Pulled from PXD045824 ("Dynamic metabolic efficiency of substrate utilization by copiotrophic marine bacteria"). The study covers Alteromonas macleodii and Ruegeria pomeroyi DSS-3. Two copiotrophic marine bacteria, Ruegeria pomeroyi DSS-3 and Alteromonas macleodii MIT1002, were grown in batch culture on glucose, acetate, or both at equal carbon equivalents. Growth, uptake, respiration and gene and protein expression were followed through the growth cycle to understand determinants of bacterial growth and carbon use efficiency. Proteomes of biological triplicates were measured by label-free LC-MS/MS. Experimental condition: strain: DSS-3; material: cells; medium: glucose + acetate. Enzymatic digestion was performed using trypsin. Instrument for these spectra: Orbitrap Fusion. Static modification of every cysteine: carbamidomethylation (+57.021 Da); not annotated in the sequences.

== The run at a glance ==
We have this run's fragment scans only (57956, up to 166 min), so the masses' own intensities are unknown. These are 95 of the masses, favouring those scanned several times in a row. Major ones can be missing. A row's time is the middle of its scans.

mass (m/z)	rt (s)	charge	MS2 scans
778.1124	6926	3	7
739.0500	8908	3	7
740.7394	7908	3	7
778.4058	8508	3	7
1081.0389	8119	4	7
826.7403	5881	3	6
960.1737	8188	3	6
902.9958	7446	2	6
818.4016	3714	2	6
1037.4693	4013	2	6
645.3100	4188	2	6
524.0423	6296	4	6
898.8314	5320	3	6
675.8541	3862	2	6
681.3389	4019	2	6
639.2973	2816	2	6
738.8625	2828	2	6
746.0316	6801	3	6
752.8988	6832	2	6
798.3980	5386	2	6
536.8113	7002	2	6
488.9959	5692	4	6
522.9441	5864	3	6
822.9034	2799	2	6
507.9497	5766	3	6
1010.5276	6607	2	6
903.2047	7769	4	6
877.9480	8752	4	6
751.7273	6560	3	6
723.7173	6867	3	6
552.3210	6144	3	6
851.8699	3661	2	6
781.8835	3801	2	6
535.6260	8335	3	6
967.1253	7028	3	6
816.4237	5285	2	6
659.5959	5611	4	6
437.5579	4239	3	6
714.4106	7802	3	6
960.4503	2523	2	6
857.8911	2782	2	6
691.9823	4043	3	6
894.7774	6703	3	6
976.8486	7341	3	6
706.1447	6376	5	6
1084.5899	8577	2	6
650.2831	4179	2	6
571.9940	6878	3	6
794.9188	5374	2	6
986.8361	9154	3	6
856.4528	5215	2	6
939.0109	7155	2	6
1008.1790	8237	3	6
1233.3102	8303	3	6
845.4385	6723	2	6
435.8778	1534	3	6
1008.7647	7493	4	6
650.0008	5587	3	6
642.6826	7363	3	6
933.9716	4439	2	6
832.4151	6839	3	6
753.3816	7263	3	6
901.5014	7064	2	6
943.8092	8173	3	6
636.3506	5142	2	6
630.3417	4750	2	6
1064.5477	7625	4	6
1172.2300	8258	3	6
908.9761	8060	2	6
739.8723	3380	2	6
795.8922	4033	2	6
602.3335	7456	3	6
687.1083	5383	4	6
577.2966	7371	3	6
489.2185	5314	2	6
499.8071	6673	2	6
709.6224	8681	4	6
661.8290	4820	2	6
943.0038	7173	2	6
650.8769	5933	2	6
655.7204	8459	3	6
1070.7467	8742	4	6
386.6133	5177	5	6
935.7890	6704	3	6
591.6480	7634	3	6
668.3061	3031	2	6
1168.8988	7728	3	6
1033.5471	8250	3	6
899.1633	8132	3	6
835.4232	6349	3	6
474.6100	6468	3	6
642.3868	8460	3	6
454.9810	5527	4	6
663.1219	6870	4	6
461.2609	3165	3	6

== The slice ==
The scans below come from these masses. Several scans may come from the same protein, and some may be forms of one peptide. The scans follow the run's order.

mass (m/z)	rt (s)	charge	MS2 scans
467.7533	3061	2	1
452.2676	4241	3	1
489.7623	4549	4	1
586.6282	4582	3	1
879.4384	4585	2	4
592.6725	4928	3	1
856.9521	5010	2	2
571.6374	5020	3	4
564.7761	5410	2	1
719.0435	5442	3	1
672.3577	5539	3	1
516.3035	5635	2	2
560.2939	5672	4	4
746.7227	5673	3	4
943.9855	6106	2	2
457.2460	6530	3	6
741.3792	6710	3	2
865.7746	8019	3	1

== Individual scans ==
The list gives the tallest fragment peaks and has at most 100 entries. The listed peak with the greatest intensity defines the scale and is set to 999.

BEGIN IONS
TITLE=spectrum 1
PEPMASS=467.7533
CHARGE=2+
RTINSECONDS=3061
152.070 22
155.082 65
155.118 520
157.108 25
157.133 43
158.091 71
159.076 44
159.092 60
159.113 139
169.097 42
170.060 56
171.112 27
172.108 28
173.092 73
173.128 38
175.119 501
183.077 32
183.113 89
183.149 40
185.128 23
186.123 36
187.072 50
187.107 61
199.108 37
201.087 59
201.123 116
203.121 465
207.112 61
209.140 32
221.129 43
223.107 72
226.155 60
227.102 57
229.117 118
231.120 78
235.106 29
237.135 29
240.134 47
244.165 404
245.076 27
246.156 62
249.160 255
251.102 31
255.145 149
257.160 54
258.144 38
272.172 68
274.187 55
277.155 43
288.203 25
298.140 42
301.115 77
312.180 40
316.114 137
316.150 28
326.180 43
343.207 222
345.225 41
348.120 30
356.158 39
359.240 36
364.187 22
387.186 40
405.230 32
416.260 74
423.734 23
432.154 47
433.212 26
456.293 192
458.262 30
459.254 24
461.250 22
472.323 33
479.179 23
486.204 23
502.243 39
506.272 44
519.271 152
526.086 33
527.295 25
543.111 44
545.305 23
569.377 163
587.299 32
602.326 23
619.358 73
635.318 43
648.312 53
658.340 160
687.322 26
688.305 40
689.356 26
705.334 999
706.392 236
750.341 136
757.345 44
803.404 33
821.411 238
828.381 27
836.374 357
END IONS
Fragment assignments:
- y1, 175.119
- y7, 821.411
- y6, 706.392
- y3, 343.207
- y4, 456.293
- y2-17, 255.145
- b2, 229.117
- a2, 201.123
- y5, 619.358
- y1-17, 158.091
- y2, 272.172
- y3-17, 326.180
- b3-18, 298.140
- y7-18, 803.404
- b3, 316.150
- y6-17, 689.356
- y1-18, 157.108
- y5-17, 602.326
- internal SYI, 364.187
Candidate sequences:
  IDSYIAPR (99%)
Source protein: Peptidase M15A C-terminal domain-containing protein (SPO1288, Q5LTX2)
Likely interfering peptide: VMGENMVR (2+), giving y2 274.187, y3 405.230, y4 519.271, y5 648.312, y6 705.334, y7 836.374

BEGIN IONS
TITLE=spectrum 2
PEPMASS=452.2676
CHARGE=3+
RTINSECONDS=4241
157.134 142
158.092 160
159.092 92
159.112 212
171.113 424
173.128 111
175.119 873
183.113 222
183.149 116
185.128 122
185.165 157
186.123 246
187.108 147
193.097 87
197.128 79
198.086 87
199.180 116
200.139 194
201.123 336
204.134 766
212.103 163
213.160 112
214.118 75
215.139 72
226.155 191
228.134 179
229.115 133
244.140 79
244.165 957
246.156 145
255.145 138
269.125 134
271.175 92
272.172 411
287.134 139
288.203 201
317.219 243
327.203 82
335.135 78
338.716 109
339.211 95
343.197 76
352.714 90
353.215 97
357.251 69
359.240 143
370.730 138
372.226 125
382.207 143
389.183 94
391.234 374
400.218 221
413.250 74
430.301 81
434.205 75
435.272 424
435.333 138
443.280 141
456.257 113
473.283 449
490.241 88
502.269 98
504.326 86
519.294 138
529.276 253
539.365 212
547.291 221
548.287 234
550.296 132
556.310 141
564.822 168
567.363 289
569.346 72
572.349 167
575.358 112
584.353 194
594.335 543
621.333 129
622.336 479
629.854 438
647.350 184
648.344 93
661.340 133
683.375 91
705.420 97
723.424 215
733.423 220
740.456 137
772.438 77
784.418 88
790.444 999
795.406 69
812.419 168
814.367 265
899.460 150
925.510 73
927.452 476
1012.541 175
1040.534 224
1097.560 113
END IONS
Fragment assignments:
- y1, 175.119
- y4, 473.283
- b2-17, 183.113
- b2, 200.139
- y7-17, 812.419
- y5, 572.349
- y1-17, 158.092
- y2, 246.156
- y3, 359.240
- y4-17, 456.257
- b4, 413.250
- y8-17, 925.510
Candidate sequences:
  AKNVLEQVNLAR (90%)
Source protein: Transcriptional regulator, LysR family (SPO2381, Q5LQV4)
Likely interfering peptide: IDQDDRIALLGK (3+), giving y2 204.134, y3 317.219, y4 430.301, b8 927.452, b9 1040.534

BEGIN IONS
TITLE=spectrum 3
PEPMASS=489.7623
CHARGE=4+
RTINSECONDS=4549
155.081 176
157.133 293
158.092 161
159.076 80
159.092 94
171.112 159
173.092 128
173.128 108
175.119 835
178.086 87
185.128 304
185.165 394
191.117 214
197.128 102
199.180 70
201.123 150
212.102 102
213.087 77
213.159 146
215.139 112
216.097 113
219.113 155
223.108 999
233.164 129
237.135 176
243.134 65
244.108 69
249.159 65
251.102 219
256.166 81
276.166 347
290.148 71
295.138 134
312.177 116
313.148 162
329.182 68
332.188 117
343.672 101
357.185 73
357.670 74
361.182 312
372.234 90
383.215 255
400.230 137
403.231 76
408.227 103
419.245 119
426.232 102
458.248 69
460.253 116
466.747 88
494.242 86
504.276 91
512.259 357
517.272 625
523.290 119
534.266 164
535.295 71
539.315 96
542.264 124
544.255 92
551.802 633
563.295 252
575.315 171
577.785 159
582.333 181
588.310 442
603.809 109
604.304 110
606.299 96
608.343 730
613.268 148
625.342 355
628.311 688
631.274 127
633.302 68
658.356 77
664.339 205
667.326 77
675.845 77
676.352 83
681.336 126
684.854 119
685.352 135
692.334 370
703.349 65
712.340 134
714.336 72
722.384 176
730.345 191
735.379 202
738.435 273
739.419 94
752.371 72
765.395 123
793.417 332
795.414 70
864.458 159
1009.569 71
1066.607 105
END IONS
Fragment assignments:
- y1, 175.119
- b6, 692.334
- y4, 512.259
- y5, 625.342
- y6, 738.435
- y3, 383.215
- b5, 563.295
- a6, 664.339
- y11^2+, 582.333
- internal TPGG, 313.148
- y1-17, 158.092
- b4, 400.230
- y2, 312.177
- internal GGT, 216.097
- y10, 1066.607
- internal PGG, 212.102
- internal PGGTI, 426.232
- internal PGGTIL, 539.315
- b11-18^2+, 544.255
- a4, 372.234
- y4-18, 494.242
- y9, 1009.569
- internal GGTI, 329.182
Candidate sequences:
  SRGVYETPGGTILLEAHR (99%)
Source protein: Argininosuccinate synthase (argG, Q5LWG3)

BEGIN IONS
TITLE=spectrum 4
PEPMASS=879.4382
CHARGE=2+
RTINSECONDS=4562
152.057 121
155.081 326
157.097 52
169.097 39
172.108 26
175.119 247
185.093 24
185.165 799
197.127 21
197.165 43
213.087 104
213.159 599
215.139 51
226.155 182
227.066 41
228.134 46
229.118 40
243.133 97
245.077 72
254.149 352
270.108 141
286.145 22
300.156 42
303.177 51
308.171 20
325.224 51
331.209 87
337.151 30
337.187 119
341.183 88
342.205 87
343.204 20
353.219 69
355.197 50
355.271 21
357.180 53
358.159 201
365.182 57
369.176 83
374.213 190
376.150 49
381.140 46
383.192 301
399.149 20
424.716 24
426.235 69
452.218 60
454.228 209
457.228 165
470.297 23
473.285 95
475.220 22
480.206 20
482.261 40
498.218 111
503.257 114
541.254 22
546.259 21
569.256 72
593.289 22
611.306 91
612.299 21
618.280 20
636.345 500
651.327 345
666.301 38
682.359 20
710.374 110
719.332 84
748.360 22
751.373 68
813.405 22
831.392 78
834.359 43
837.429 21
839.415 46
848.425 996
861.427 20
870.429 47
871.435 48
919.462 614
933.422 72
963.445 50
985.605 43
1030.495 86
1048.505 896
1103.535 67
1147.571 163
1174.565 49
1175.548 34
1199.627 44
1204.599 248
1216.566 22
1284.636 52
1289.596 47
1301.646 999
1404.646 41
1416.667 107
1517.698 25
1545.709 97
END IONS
Fragment assignments:
- y12, 1301.646
- y7, 848.425
- y9, 1048.505
- a2, 185.165
- y8, 919.462
- b2, 213.159
- y5, 636.345
- internal PGV, 254.149
- y12^2+, 651.327
- internal PG, 155.081
- internal PGVE, 383.192
- y11, 1204.599
- y1, 175.119
- internal PGVEA, 454.228
- internal LED, 358.159
- y3, 374.213
- b4, 457.228
- y10, 1147.571
- internal DPG, 270.108
- b7, 710.374
- y13, 1416.667
- internal DP, 213.087
- internal LE, 243.133
- y14, 1545.709
- y4, 473.285
- b6, 611.306
- b3, 342.205
- y9-18, 1030.495
- internal DPGV, 369.176
- y7-17, 831.392
- internal ED, 245.077
- y6, 751.373
- internal GV, 157.097
- y2, 303.177
- internal LE-28, 215.139
- internal PDY, 376.150
- precursor-18^2+, 870.429
- b8, 839.415
- internal VEA, 300.156
- internal ED-18, 227.066
- internal VE, 229.118
- internal AP, 169.097
- internal DP-28, 185.093
- b6-18, 593.289
- internal PDYV, 475.220
- internal PDYVA, 546.259
- internal EDPG, 399.149
Candidate sequences:
  VLEDPGVEAPDYVAQR (99%)
Source protein: Argininosuccinate synthase (argG, Q5LWG3)

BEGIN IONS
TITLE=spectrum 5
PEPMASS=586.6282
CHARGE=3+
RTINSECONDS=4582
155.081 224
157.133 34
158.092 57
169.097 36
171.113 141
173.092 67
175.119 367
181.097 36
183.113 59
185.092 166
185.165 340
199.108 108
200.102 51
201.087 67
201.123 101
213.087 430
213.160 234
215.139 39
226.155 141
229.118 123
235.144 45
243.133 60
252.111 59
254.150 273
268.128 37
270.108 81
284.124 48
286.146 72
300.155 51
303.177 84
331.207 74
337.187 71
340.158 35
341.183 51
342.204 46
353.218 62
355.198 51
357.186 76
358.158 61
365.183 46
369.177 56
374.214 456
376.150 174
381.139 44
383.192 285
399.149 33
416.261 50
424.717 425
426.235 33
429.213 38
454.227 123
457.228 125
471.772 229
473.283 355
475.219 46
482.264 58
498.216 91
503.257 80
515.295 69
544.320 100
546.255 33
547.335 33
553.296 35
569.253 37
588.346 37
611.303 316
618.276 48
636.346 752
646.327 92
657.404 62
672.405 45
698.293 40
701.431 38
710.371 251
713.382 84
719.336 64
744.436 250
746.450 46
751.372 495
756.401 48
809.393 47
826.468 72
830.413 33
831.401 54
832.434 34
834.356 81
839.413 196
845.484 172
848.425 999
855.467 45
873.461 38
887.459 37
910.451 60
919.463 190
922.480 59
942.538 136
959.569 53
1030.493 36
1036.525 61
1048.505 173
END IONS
The same neutral mass as scan 4, at another charge and at about the same time. The peaks in common include that scan's y2, y3, y4, y5, y6, y7, y8 and y9.
Fragment assignments:
- y7, 848.425
- y5, 636.346
- y6, 751.372
- y3, 374.214
- internal DP, 213.087
- y7^2+, 424.717
- y1, 175.119
- y4, 473.283
- a2, 185.165
- b6, 611.303
- internal PGVE, 383.192
- internal PGV, 254.150
- b7, 710.371
- b2, 213.160
- internal PG, 155.081
- b8, 839.413
- y8, 919.463
- internal PDY, 376.150
- y9, 1048.505
- internal DP-28, 185.092
- internal VA, 171.113
- b4, 457.228
- internal PGVEA, 454.227
- y2, 303.177
- internal DPG, 270.108
- y3-17, 357.186
- internal EA, 201.087
- internal EA-28, 173.092
- internal LED, 358.158
- internal LE, 243.133
- b9, 910.451
- y1-17, 158.092
- internal DPGV, 369.177
- y7-17, 831.401
- internal AQ, 200.102
- internal VEA, 300.155
- internal APD, 284.124
- b3, 342.204
- internal PDYV, 475.219
- internal LE-28, 215.139
- internal AP, 169.097
- y9-18, 1030.493
- y7-18, 830.413
- internal EDPG, 399.149
- internal PDYVA, 546.255
Candidate sequences:
  VLEDPGVEAPDYVAQR (99%)
Source protein: Argininosuccinate synthase (argG, Q5LWG3)
Likely interfering peptide: LDPTSLQQLR (2+), giving b2 229.118, y3 416.261, y4 544.320, y5 657.404, y6 744.436, y7 845.484, y8 942.538

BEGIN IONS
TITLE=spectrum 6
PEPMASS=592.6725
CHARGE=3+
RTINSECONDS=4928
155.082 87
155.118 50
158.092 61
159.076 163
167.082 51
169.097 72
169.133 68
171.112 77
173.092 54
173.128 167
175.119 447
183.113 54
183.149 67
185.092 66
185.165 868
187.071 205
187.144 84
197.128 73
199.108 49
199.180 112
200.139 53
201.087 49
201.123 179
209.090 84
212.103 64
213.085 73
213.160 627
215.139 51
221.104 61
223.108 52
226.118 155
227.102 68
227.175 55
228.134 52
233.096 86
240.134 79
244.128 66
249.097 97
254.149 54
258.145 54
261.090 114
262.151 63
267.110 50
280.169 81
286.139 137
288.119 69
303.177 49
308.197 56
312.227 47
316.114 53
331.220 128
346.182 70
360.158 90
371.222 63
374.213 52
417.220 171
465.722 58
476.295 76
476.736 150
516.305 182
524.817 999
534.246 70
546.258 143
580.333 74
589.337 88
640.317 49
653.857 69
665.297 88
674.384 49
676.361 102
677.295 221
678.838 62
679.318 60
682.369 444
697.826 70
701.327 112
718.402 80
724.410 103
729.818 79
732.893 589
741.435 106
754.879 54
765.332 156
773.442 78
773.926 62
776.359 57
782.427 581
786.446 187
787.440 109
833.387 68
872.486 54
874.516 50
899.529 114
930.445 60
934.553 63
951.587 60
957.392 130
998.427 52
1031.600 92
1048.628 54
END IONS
Fragment assignments:
- y9^2+, 524.817
- a2, 185.165
- b2, 213.160
- y13^2+, 732.893
- y14^2+, 782.427
- y1, 175.119
- y12^2+, 682.369
- internal GE, 187.071
- y9-17^2+, 516.305
- internal VT, 201.123
- internal VT-28, 173.128
- internal TG, 159.076
- y2, 331.220
- y6, 741.435
- y6-17, 724.410
- y9-17, 1031.600
- y10^2+, 589.337
- internal EP-18, 209.090
- internal VTG-18, 240.134
- y8^2+, 476.295
- y10-18^2+, 580.333
- internal TGE, 288.119
- y11^2+, 653.857
- internal EP, 227.102
- y8-17, 934.553
- y6^2+, 371.222
- y1-17, 158.092
- internal PPL, 308.197
- internal VT-18, 183.113
- internal VTG, 258.145
- y9, 1048.628
- internal AE-28, 173.092
- internal GEE, 316.114
- internal EP-28, 199.108
- internal AE, 201.087
- b3, 312.227
Candidate sequences:
  LVVTGEEPPLPLAERR (99%)
Source protein: Peptidase M15A C-terminal domain-containing protein (SPO1288, Q5LTX2)
Likely interfering peptide: EMVIVTGGGPGVMEAGNR (3+), giving b2 261.090, y3 346.182, b3 360.158, y4 417.220, y8 833.387, y9 930.445

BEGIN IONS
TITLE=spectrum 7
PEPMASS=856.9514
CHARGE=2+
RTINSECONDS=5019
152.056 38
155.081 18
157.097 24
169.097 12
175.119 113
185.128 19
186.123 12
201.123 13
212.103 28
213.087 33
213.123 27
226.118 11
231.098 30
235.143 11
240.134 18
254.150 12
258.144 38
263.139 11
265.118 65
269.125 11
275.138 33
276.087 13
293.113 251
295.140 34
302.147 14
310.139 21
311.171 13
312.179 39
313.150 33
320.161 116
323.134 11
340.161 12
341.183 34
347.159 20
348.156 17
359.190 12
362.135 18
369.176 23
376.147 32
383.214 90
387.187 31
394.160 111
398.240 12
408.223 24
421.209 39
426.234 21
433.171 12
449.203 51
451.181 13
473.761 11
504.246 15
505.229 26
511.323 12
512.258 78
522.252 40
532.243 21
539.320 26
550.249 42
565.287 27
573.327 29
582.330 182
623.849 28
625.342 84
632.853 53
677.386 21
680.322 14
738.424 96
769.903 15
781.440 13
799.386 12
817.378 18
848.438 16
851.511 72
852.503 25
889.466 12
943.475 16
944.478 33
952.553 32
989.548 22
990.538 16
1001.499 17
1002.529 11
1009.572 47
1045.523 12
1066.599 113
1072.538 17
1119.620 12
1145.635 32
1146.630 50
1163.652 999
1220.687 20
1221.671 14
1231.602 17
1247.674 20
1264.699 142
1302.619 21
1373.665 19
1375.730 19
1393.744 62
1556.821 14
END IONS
Compared with scan 3, the neutral mass is about 243.13 Da lighter. The peaks in common include that scan's y2, y3, y4, y5, y6, y9, y10 and y11^2+. Shifted by that mass: that scan's b4 to 157.097 (b2 here), b5 to 320.161 (b3 here), b6 to 449.203 (b4 here).
Fragment assignments:
- y11, 1163.652
- internal YE, 293.113
- y11^2+, 582.330
- y12, 1264.699
- b3, 320.161
- y10, 1066.599
- y1, 175.119
- internal YET, 394.160
- y6, 738.424
- y3, 383.214
- y5, 625.342
- y4, 512.258
- y7, 851.511
- internal YE-28, 265.118
- y13, 1393.744
- y12^2+, 632.853
- b4, 449.203
- y11-17, 1146.630
- y9, 1009.572
- b5, 550.249
- a5, 522.252
- a4, 421.209
- y2, 312.179
- internal TPGG, 313.150
- internal ET-18, 213.087
- internal YET-18, 376.147
- y11-18, 1145.635
- y8, 952.553
- internal ET, 231.098
- y11-18^2+, 573.327
- y12-18^2+, 623.849
- internal PGG, 212.103
- internal PGGTIL, 539.320
- b2, 157.097
- b5-18, 532.243
- internal PGGTI, 426.234
- y12-17, 1247.674
- y13-18, 1375.730
- internal PG, 155.081
- precursor-17^2+, 848.438
- b15^2+, 769.903
- b3-18, 302.147
- internal VY, 263.139
- internal VY-28, 235.143
Candidate sequences:
  GVYETPGGTILLEAHR (99%)
Source protein: Argininosuccinate synthase (argG, Q5LWG3)

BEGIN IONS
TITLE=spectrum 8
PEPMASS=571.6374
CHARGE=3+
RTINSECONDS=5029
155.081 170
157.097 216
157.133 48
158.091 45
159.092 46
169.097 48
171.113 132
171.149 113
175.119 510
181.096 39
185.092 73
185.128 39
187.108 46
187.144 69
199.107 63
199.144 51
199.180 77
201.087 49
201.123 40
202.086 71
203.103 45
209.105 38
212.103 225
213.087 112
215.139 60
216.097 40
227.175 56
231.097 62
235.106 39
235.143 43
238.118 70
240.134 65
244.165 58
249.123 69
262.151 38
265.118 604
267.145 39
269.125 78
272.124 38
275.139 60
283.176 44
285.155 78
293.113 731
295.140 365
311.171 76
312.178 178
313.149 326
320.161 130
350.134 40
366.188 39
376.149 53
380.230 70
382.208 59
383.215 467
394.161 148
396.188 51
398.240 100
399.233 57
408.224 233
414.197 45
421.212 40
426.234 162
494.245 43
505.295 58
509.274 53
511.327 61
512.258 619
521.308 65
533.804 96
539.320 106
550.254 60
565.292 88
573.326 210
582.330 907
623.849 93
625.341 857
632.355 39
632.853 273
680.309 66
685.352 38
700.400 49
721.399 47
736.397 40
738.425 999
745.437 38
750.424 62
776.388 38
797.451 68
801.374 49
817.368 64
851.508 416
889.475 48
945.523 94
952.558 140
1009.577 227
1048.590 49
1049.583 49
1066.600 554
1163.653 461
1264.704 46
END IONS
The same neutral mass as scan 7, at another charge and at about the same time. The peaks in common include that scan's y7, y8, y9, y10, y11, y11^2+, y12 and y12^2+.
Fragment assignments:
- y6, 738.425
- y11^2+, 582.330
- y5, 625.341
- internal YE, 293.113
- y4, 512.258
- internal YE-28, 265.118
- y10, 1066.600
- y1, 175.119
- y3, 383.215
- y11, 1163.653
- y7, 851.508
- internal TPGG, 313.149
- y12^2+, 632.853
- y9, 1009.577
- internal PGG, 212.103
- b2, 157.097
- y11-18^2+, 573.326
- y2, 312.178
- internal PG, 155.081
- internal PGGTI, 426.234
- internal YET, 394.161
- y8, 952.558
- internal TP-28, 171.113
- b3, 320.161
- internal ET-18, 213.087
- internal PGGTIL, 539.320
- y10^2+, 533.804
- y12-18^2+, 623.849
- internal IL-28, 199.180
- internal TI-28, 187.144
- internal TP, 199.107
- internal ET, 231.097
- b5, 550.254
- internal TI, 215.139
- y9^2+, 505.295
- internal IL, 227.175
- internal YET-18, 376.149
- y10-17, 1049.583
- y10-18, 1048.590
- internal EA, 201.087
- y6-17, 721.399
- y12, 1264.704
- y1-17, 158.091
- internal ET-28, 203.103
- y4-18, 494.245
- internal GGT, 216.097
- y3-17, 366.188
- internal TP-18, 181.096
- internal AH, 209.105
Candidate sequences:
  GVYETPGGTILLEAHR (99%)
Source protein: Argininosuccinate synthase (argG, Q5LWG3)

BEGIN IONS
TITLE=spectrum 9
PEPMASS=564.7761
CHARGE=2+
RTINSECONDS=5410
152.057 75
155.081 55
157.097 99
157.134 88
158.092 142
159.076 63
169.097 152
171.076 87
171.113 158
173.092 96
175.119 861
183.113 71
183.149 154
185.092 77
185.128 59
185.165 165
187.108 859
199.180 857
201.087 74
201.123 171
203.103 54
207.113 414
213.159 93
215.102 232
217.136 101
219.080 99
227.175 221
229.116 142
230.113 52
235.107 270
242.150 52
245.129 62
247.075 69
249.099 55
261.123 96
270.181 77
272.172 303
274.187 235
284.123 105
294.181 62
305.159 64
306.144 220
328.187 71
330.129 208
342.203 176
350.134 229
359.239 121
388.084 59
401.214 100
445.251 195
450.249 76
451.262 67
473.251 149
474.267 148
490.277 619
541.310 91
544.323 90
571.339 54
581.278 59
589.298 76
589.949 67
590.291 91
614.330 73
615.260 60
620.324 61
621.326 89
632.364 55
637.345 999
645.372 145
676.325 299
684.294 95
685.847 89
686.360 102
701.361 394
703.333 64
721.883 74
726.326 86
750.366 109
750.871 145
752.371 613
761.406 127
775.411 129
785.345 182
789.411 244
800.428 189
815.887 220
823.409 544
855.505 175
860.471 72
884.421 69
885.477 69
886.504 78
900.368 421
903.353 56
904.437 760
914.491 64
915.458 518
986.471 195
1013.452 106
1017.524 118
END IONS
Fragment assignments:
- y5, 637.345
- y1, 175.119
- y4, 490.277
- y6, 752.371
- y7, 823.409
- internal YAD, 350.134
- b3, 306.144
- y8, 986.471
- y4-17, 473.251
- y1-17, 158.092
- y2-17, 305.159
- y5-17, 620.324
Candidate sequences:
  AAYADFPAFR (99%)
Source protein: Peptidase M15A C-terminal domain-containing protein (SPO1288, Q5LTX2)

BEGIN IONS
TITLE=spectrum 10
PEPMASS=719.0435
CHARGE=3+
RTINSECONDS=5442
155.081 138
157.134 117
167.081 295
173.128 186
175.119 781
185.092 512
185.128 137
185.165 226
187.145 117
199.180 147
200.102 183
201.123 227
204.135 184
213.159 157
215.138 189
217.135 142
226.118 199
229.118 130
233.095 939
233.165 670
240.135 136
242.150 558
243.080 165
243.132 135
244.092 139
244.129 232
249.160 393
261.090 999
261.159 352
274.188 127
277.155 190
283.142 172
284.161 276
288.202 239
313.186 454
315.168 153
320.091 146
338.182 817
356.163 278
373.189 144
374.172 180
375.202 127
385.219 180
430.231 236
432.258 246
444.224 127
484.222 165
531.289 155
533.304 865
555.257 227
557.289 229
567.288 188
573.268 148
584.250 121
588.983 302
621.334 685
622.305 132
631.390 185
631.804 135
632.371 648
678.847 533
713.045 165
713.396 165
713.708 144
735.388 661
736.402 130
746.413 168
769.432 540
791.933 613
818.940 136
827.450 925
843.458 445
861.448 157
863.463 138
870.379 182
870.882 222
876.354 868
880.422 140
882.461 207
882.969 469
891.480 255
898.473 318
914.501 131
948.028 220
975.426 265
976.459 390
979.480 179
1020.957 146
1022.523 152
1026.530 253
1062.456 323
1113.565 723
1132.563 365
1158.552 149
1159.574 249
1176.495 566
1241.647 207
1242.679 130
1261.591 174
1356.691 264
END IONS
Fragment assignments:
- b2, 261.090
- a2, 233.095
- y15^2+, 827.450
- y5, 533.304
- internal HVT, 338.182
- y1, 175.119
- y10, 1113.565
- y11^2+, 621.334
- y13^2+, 735.388
- y6, 632.371
- y14^2+, 791.933
- internal LQ, 242.150
- y7, 769.432
- y12^2+, 678.847
- y16-17^2+, 882.969
- internal LQA, 313.186
- y8, 898.473
- b3-18, 356.163
- y12, 1356.691
- y16^2+, 891.480
- y9, 1026.530
- y4, 432.258
- internal DK, 244.129
- y10^2+, 557.289
- b5-18, 555.257
- internal VT, 201.123
- y17^2+, 948.028
- internal VT-28, 173.128
- internal QA, 200.102
- b3, 374.172
- y7^2+, 385.219
- b4-18, 484.222
- b2-18, 243.080
- precursor-18^3+, 713.045
- b5, 573.268
- internal MLQ, 373.189
- internal AL, 185.128
- y15-17^2+, 818.940
- internal ID, 229.118
- y2, 274.188
- internal AL-28, 157.134
Candidate sequences:
  EMLQALIDKSQEHVTGTVR (99%)
Source protein: Argininosuccinate synthase (argG, Q5LWG3)

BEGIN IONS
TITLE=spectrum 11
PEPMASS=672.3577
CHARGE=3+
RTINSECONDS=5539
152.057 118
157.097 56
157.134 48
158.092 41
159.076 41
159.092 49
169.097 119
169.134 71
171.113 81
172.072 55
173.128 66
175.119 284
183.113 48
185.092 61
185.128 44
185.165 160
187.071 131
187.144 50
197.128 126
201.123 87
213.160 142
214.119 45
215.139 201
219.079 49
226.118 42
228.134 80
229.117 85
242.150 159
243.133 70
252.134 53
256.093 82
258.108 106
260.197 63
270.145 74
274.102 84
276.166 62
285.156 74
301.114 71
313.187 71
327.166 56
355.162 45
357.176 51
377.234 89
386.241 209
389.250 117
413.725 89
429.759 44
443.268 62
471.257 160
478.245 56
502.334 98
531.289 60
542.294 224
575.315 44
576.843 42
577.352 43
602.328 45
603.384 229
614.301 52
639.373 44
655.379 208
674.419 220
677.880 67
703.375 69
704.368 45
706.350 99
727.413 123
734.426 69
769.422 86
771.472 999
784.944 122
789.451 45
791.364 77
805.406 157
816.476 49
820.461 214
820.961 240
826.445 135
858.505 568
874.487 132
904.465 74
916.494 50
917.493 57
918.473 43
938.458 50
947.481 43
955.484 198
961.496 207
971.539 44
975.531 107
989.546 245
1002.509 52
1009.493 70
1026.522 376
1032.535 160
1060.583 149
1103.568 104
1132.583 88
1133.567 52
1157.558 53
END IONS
Fragment assignments:
- y7, 771.472
- y8, 858.505
- b11, 1026.522
- y1, 175.119
- y9, 989.546
- y5, 603.384
- b6, 542.294
- y6, 674.419
- y7^2+, 386.241
- b7, 655.379
- internal TI, 215.139
- b10, 955.484
- b5, 471.257
- internal AVA, 242.150
- b17-17^2+, 805.406
- y10, 1060.583
- b9, 826.445
- internal DA, 187.071
- internal TI-18, 197.128
- b2-17, 169.097
- y3, 389.250
- internal GEA, 258.108
- y4, 502.334
- y7-18^2+, 377.234
- b9^2+, 413.725
- b8, 769.422
- internal AV, 171.113
- internal IN, 228.134
- internal PAT, 270.145
- internal ING, 285.156
- internal NGE, 301.114
- b11-17, 1009.493
- y2, 276.166
- internal SP, 185.092
- internal SP-28, 157.097
- b10^2+, 478.245
- internal NG, 172.072
- b12, 1157.558
- internal PAT-18, 252.134
- internal DAVA, 357.176
- internal TI-28, 187.144
- b10-17, 938.458
- internal MS, 219.079
- internal AI-28, 157.134
- b4-17, 355.162
- y8^2+, 429.759
- y9-18, 971.539
- internal AI, 185.128
- y1-17, 158.092
- internal DA-28, 159.076
Candidate sequences:
  KGDAVAINGEAMSPATILTR (99%)
Source protein: Argininosuccinate synthase (argG, Q5LWG3)

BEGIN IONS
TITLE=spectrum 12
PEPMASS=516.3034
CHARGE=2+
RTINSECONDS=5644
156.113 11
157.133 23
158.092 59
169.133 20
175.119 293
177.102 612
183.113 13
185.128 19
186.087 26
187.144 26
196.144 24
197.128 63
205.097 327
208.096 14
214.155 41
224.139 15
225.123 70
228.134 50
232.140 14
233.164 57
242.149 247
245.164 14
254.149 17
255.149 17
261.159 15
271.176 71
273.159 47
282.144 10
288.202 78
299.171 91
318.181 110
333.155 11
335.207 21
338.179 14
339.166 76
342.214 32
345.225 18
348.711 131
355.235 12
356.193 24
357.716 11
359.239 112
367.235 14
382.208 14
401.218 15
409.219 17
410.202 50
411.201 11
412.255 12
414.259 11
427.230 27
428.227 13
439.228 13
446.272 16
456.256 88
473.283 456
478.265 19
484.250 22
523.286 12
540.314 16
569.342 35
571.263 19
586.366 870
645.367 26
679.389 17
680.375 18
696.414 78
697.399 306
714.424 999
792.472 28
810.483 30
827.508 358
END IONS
Fragment assignments:
- y6, 714.424
- y5, 586.366
- a2, 177.102
- y4, 473.283
- y7, 827.508
- b2, 205.097
- y6-17, 697.399
- y1, 175.119
- internal IQ, 242.149
- y3, 359.239
- b3, 318.181
- internal LNA, 299.171
- y4-17, 456.256
- y2, 288.202
- y2-17, 271.176
- y1-17, 158.092
- internal FI-28, 233.164
- internal LN, 228.134
- internal IQ-28, 214.155
- y5-17, 569.342
- y3-17, 342.214
- y7-17, 810.483
- internal QLNA, 427.230
- internal NA, 186.087
- internal QLN, 356.193
- internal AL-28, 157.133
- internal AL, 185.128
- internal FI, 261.159
- b4-18, 428.227
- internal LNAL, 412.255
- internal IQL, 355.235
- y6^2+, 357.716
- y7^2+, 414.259
Candidate sequences:
  GFIQLNALR (99%)
Source protein: Argininosuccinate synthase (argG, Q5LWG3)

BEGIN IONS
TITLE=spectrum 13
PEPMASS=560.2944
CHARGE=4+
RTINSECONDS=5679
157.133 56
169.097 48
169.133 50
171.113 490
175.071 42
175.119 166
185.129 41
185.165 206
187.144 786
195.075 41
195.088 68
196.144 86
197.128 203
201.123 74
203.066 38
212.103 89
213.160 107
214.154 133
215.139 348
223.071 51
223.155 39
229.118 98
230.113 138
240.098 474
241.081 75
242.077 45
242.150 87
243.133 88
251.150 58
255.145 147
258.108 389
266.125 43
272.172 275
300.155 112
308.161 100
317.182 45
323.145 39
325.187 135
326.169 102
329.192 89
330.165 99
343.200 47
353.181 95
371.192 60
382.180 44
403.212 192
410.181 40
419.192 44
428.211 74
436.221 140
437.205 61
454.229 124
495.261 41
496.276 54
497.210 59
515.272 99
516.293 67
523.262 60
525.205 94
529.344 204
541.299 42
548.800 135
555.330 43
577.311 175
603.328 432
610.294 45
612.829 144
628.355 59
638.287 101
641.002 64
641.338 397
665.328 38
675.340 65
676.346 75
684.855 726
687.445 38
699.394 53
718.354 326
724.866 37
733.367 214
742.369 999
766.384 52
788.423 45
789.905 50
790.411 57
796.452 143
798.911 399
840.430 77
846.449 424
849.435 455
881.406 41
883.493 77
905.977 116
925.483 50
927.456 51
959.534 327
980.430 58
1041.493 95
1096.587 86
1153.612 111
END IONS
Fragment assignments:
- y14^2+, 742.369
- internal IT-28, 187.144
- y13^2+, 684.855
- b2, 171.113
- internal EQ-18, 240.098
- y16^2+, 849.435
- y5, 603.328
- y7, 846.449
- y15^2+, 798.911
- y12^2+, 641.338
- internal EQ, 258.108
- internal IT, 215.139
- y8, 959.534
- y6, 718.354
- y2, 272.172
- y14-18^2+, 733.367
- internal IT-18, 197.128
- y3, 403.212
- y10^2+, 577.311
- y1, 175.119
- y2-17, 255.145
- y11^2+, 612.829
- internal EQ-28, 230.113
- y9^2+, 548.800
- internal QI-28, 214.154
- y17^2+, 905.977
- b3, 300.155
- y10, 1153.612
- internal TLD, 330.165
- internal LD, 229.118
- internal IEQ-18, 353.181
- internal IE, 243.133
- internal QI, 242.150
- y9, 1096.587
- y16-18^2+, 840.430
- y13-17^2+, 676.346
- b4, 428.211
- internal SI, 201.123
- internal GH, 195.088
- y4, 516.293
- internal IEQ, 371.192
- internal HL, 251.150
- y15-18^2+ iso1, 790.411
- y15-18^2+, 789.905
- internal AGH, 266.125
- internal DS-28, 175.071
- b5, 541.299
- internal GAGH, 323.145
- internal HL-28, 223.155
- internal DS, 203.066
Candidate sequences:
  GIEQITLDSGAGHLKDSIMPR (99%)
Source protein: Argininosuccinate synthase (argG, Q5LWG3)

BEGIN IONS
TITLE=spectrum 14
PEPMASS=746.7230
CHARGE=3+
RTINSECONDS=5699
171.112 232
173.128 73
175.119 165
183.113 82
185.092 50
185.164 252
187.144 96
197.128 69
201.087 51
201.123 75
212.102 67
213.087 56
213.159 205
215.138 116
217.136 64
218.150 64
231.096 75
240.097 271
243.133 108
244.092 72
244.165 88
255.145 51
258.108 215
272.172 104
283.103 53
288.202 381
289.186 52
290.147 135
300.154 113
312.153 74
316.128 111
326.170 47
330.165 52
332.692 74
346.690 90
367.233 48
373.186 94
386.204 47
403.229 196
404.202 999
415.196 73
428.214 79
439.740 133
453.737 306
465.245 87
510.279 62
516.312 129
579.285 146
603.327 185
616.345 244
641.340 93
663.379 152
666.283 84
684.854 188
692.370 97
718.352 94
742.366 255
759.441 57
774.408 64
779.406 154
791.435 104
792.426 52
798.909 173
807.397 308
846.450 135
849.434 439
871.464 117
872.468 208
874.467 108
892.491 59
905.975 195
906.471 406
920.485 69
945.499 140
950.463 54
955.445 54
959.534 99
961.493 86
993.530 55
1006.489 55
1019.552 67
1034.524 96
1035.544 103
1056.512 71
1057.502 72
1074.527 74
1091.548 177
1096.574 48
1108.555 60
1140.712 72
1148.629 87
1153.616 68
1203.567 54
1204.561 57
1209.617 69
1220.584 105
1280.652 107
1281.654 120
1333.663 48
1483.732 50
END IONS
Same neutral mass as scan 13, at another charge and at about the same time. The peaks in common include that scan's y8, y10, y12^2+, y13^2+, y14^2+, y15^2+, y16^2+ and y17^2+.
Fragment assignments:
- y16^2+, 849.434
- y17^2+ iso1, 906.471
- y14^2+, 742.366
- b2, 171.112
- y17^2+, 905.975
- y13^2+, 684.854
- y5, 603.327
- y15^2+, 798.909
- y1, 175.119
- y7, 846.450
- b3, 300.154
- y2, 272.172
- y8, 959.534
- y19^2+, 1034.524
- y6, 718.352
- y12^2+, 641.340
- y18-17^2+, 961.493
- b4, 428.214
- internal TLD-18, 312.153
- y10, 1153.616
- internal TLD, 330.165
- y2-17, 255.145
- y14, 1483.732
Candidate sequences:
  GIEQITLDSGAGHLKDSIMPR (99%)
Source protein: Argininosuccinate synthase (argG, Q5LWG3)

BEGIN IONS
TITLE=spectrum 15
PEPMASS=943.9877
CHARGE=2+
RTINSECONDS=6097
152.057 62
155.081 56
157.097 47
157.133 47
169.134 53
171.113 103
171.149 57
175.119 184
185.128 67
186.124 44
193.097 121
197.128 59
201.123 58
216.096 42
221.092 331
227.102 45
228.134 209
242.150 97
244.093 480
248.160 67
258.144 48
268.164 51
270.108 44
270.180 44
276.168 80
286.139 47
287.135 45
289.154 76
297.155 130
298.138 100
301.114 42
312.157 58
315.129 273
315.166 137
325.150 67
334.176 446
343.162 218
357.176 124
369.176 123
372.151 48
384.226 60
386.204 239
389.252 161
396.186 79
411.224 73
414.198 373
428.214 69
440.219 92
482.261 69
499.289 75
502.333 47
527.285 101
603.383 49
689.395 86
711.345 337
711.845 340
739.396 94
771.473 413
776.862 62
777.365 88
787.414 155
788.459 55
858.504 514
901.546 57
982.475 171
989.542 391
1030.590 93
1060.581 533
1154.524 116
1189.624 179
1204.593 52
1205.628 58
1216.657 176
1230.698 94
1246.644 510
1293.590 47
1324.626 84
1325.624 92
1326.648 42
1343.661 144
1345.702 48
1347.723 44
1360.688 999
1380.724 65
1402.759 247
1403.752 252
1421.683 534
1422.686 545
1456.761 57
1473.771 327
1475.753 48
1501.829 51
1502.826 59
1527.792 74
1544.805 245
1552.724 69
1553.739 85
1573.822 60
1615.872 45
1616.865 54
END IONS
Relative to scan 11, the neutral mass is about 128.09 Da lighter. The peaks in common include that scan's y2, y3, y4, y5, y7, y8, y9 and y10. Shifted by that mass: scan 11's b5 to 343.162 (b4 here), b6 to 414.198 (b5 here), b7 to 527.285 (b6 here).
Fragment assignments:
- y13, 1360.688
- y10, 1060.581
- y8, 858.504
- y12, 1246.644
- b3, 244.093
- y7, 771.473
- y9, 989.542
- b5, 414.198
- y14, 1473.771
- y15, 1544.805
- a5, 386.204
- b4, 343.162
- internal IN, 228.134
- y1, 175.119
- y11, 1189.624
- y3, 389.252
- y13-17, 1343.661
- a4, 315.166
- internal DAVA, 357.176
- internal AV, 171.113
- b6, 527.285
- internal AVA, 242.150
- y2, 276.168
- b5-18, 396.186
- a6, 499.289
- y15-17, 1527.792
- b4-18, 325.150
- internal AI, 185.128
- y5, 603.383
- internal NGEA, 372.151
- internal DAV, 286.139
- y4, 502.333
- internal AI-28, 157.133
- a3, 216.096
- internal NGE, 301.114
Candidate sequences:
  GDAVAINGEAMSPATILTR (99%)
Source protein: Argininosuccinate synthase (argG, Q5LWG3)

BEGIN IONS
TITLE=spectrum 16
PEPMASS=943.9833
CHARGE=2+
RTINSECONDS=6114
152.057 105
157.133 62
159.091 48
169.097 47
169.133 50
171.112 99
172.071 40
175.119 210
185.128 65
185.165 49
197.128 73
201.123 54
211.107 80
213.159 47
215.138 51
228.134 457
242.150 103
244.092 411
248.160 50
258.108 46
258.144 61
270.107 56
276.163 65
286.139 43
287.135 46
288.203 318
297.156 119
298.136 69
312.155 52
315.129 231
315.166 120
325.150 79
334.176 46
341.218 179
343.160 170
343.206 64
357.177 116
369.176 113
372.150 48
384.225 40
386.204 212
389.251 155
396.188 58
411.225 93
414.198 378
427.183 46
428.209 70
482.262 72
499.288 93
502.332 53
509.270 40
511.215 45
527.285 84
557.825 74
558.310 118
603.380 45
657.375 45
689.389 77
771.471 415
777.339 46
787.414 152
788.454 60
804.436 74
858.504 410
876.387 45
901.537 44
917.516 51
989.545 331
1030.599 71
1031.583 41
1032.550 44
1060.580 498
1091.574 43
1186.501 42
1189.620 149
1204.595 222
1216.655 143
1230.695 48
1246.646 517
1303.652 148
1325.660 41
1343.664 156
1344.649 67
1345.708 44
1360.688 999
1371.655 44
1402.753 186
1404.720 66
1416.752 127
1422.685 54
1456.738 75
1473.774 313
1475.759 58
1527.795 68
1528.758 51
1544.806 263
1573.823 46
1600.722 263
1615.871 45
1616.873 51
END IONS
The same precursor as scan 15 and at about the same time. Shared peaks include scan 15's y8, y9, y10, y11, y12, y13, y14 and y15.
Fragment assignments:
- y13, 1360.688
- y12, 1246.646
- y10, 1060.580
- internal IN, 228.134
- y7, 771.471
- b3, 244.092
- y8, 858.504
- b5, 414.198
- y9, 989.545
- y14, 1473.774
- y15, 1544.806
- a5, 386.204
- y1, 175.119
- b4, 343.160
- y13-17, 1343.664
- y3, 389.251
- y11, 1189.620
- a4, 315.166
- internal DAVA, 357.177
- internal AVA, 242.150
- internal AV, 171.112
- a6, 499.288
- b6, 527.285
- b4-18, 325.150
- y14-17, 1456.738
- internal TI-18, 197.128
- y15-17, 1527.795
- internal AI, 185.128
- y2, 276.163
- internal AI-28, 157.133
- b5-18, 396.188
- y4, 502.332
- internal TI, 215.138
- internal NGEA, 372.150
- internal PA, 169.097
- internal GEA, 258.108
- y5, 603.380
- internal DAV, 286.139
- b6-18, 509.270
- internal NG, 172.071
Candidate sequences:
  GDAVAINGEAMSPATILTR (99%)
Source protein: Argininosuccinate synthase (argG, Q5LWG3)

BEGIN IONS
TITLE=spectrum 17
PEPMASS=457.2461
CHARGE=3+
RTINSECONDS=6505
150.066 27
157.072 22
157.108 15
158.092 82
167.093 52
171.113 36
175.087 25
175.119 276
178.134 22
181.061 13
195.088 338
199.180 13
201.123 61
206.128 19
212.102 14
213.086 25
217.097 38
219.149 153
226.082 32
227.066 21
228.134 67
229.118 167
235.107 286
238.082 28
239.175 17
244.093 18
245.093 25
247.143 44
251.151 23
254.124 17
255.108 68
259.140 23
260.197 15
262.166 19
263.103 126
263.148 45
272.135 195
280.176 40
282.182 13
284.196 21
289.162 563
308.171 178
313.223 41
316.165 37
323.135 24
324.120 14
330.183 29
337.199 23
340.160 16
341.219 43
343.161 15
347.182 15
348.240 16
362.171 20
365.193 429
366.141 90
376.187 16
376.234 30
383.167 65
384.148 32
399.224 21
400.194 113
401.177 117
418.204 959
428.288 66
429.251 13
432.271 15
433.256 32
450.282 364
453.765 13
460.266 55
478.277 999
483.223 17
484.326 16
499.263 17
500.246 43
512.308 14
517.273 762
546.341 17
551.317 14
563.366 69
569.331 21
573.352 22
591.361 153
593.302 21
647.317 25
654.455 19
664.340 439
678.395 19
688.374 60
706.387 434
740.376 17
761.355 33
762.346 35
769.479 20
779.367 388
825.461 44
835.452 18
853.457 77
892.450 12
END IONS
Fragment assignments:
- b5, 478.277
- y3, 418.204
- y4, 517.273
- y2, 289.162
- y5, 664.340
- b7, 706.387
- b4, 365.193
- y6, 779.367
- a5, 450.282
- b2, 195.088
- internal DF-28, 235.107
- y1, 175.119
- y2-17, 272.135
- b3, 308.171
- internal LD, 229.118
- internal FV-28, 219.149
- b6, 591.361
- internal DF, 263.103
- y3-17, 401.177
- y3-18, 400.194
- y1-17, 158.092
- b8, 853.457
- a6, 563.366
- internal GIG, 228.134
- internal LD-28, 201.123
- b7-18, 688.374
- b5-18, 460.266
- a2, 167.093
- a8, 825.461
- internal FV, 247.143
- y4-17, 500.246
- internal GIGL, 341.219
- a3, 280.176
- internal GI, 171.113
- y6-17, 762.346
- y6-18, 761.355
- internal EN-18, 226.082
- y5-17, 647.317
- a4, 337.199
- y4^2+, 259.140
- b6-18, 573.352
- internal GLLD, 399.224
- internal IGL, 284.196
- internal DFV, 362.171
- a7, 678.395
- b8-18, 835.452
- internal EN, 244.093
- y4-18, 499.263
- internal LDF, 376.187
- b4-18, 347.182
- internal VEN, 343.161
- y1-18, 157.108
- y7, 892.450
Candidate sequences:
  HGIGLLDFVENR (99%)
Source protein: Argininosuccinate synthase (argG, Q5LWG3)

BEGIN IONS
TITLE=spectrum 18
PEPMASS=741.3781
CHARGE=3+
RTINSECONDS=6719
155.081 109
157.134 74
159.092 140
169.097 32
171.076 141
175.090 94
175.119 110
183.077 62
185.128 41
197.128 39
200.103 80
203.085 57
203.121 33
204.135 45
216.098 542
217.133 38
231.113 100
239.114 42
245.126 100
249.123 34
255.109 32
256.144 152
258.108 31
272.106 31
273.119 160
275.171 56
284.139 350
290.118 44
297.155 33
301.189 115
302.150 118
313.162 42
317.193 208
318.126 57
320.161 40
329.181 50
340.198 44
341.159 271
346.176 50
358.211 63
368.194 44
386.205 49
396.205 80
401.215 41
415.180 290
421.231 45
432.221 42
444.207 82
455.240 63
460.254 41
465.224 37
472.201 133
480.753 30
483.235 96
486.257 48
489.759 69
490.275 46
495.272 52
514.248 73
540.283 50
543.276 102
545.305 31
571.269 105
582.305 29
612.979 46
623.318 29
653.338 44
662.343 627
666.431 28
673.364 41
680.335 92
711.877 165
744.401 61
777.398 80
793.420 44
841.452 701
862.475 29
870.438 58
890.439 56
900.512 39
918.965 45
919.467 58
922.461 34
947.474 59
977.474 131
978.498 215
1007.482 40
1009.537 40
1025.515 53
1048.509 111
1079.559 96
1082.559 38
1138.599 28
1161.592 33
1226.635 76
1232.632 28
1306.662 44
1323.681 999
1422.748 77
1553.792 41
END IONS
Fragment assignments:
- y12, 1323.681
- y8, 841.452
- y12^2+, 662.343
- b3, 216.098
- internal PW, 284.139
- internal PWM, 415.180
- internal GPW, 341.159
- y3, 317.193
- y13^2+, 711.877
- internal PW-28, 256.144
- immonium W, 159.092
- internal GPWM, 472.201
- a4, 301.189
- y1, 175.119
- internal GP, 155.081
- internal FT-18, 231.113
- internal PF, 245.126
- internal PFTH, 483.235
- y10, 1079.559
- y14^2+, 777.398
- internal AQ, 200.103
- y13, 1422.748
- y11, 1226.635
- internal AI-28, 157.134
- internal PWMV, 514.248
- y9^2+, 489.759
- a5, 358.211
- y7, 744.401
- y17^2+, 947.474
- y16^2+ iso1, 919.467
- y15^2+, 870.438
- internal WM, 318.126
- internal PFT, 346.176
- b4, 329.181
- y10^2+, 540.283
- b5, 386.205
- y16^2+, 918.965
- y8^2+, 421.231
- b5-18, 368.194
- y12-18^2+, 653.338
- y12-17, 1306.662
- y4, 432.221
- internal TH, 239.114
- internal AI, 185.128
- y6, 673.364
- y14, 1553.792
- internal VP, 197.128
- internal PF-28, 217.133
- internal FT, 249.123
- internal PAQ, 297.155
- internal PA, 169.097
- internal DAA, 258.108
- y5, 545.305
- y9-18^2+, 480.753
Candidate sequences:
  SGAIGPWMVPFTHPAQIDAAR (99%)
Source protein: Fumarylacetoacetate hydrolase family protein (SPOA0025, Q5LLJ3)

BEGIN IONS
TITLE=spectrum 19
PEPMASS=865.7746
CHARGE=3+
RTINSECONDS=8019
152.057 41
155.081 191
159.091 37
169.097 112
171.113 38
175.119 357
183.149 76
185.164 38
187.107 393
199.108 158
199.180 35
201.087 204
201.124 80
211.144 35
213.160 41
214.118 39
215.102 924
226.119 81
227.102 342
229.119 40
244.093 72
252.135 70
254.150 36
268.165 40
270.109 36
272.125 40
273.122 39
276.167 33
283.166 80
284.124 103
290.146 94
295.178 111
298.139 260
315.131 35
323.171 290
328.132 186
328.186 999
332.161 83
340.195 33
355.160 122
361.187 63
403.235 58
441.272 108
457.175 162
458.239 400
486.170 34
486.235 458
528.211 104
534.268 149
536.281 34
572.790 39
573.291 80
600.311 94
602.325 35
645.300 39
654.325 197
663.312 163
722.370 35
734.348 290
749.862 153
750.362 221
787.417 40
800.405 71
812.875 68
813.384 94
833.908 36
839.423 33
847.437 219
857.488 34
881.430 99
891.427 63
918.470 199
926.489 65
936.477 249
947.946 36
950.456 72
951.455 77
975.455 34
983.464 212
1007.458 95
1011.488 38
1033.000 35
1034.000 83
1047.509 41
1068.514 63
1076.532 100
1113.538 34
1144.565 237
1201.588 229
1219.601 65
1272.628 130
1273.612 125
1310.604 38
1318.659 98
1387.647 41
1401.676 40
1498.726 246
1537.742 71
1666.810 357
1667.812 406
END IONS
Fragment assignments: -
Candidate sequences: no peptide assigned

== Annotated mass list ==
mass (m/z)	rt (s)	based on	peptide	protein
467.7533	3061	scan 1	IDSYIAPR	Peptidase M15A C-terminal domain-containing protein (Q5LTX2)
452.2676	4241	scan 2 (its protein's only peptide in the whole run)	AKNVLEQVNLAR	Transcriptional regulator, LysR family (Q5LQV4) (rests on one peptide)
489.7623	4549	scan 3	SRGVYETPGGTILLEAHR	argG
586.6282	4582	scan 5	VLEDPGVEAPDYVAQR	argG
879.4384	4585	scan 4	VLEDPGVEAPDYVAQR	argG
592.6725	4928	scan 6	LVVTGEEPPLPLAERR	Peptidase M15A C-terminal domain-containing protein (Q5LTX2)
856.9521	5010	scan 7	GVYETPGGTILLEAHR	argG
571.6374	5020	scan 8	GVYETPGGTILLEAHR	argG
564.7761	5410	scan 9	AAYADFPAFR	Peptidase M15A C-terminal domain-containing protein (Q5LTX2)
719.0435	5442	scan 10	EMLQALIDKSQEHVTGTVR	argG
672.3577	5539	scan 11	KGDAVAINGEAMSPATILTR	argG
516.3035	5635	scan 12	GFIQLNALR	argG
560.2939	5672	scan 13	GIEQITLDSGAGHLKDSIMPR	argG
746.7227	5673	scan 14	GIEQITLDSGAGHLKDSIMPR	argG
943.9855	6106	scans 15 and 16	GDAVAINGEAMSPATILTR	argG
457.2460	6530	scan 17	HGIGLLDFVENR	argG
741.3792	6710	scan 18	SGAIGPWMVPFTHPAQIDAAR	Fumarylacetoacetate hydrolase family protein (Q5LLJ3)
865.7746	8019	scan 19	not assigned	-

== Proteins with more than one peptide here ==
- Scans 1, 6 and 9: 3 peptides of Peptidase M15A C-terminal domain-containing protein (SPO1288, Q5LTX2). These scans cover residues 170-177 and 180-205 of its 210 residues.
- Scans 3, 4, 5, 7, 8, 10, 11, 12, 13, 14, 15, 16 and 17: 9 peptides of Argininosuccinate synthase (argG, Q5LWG3). These scans cover residues 195-210, 230-249, 257-268, 274-312, 328-346 and 387-395 of its 409 residues.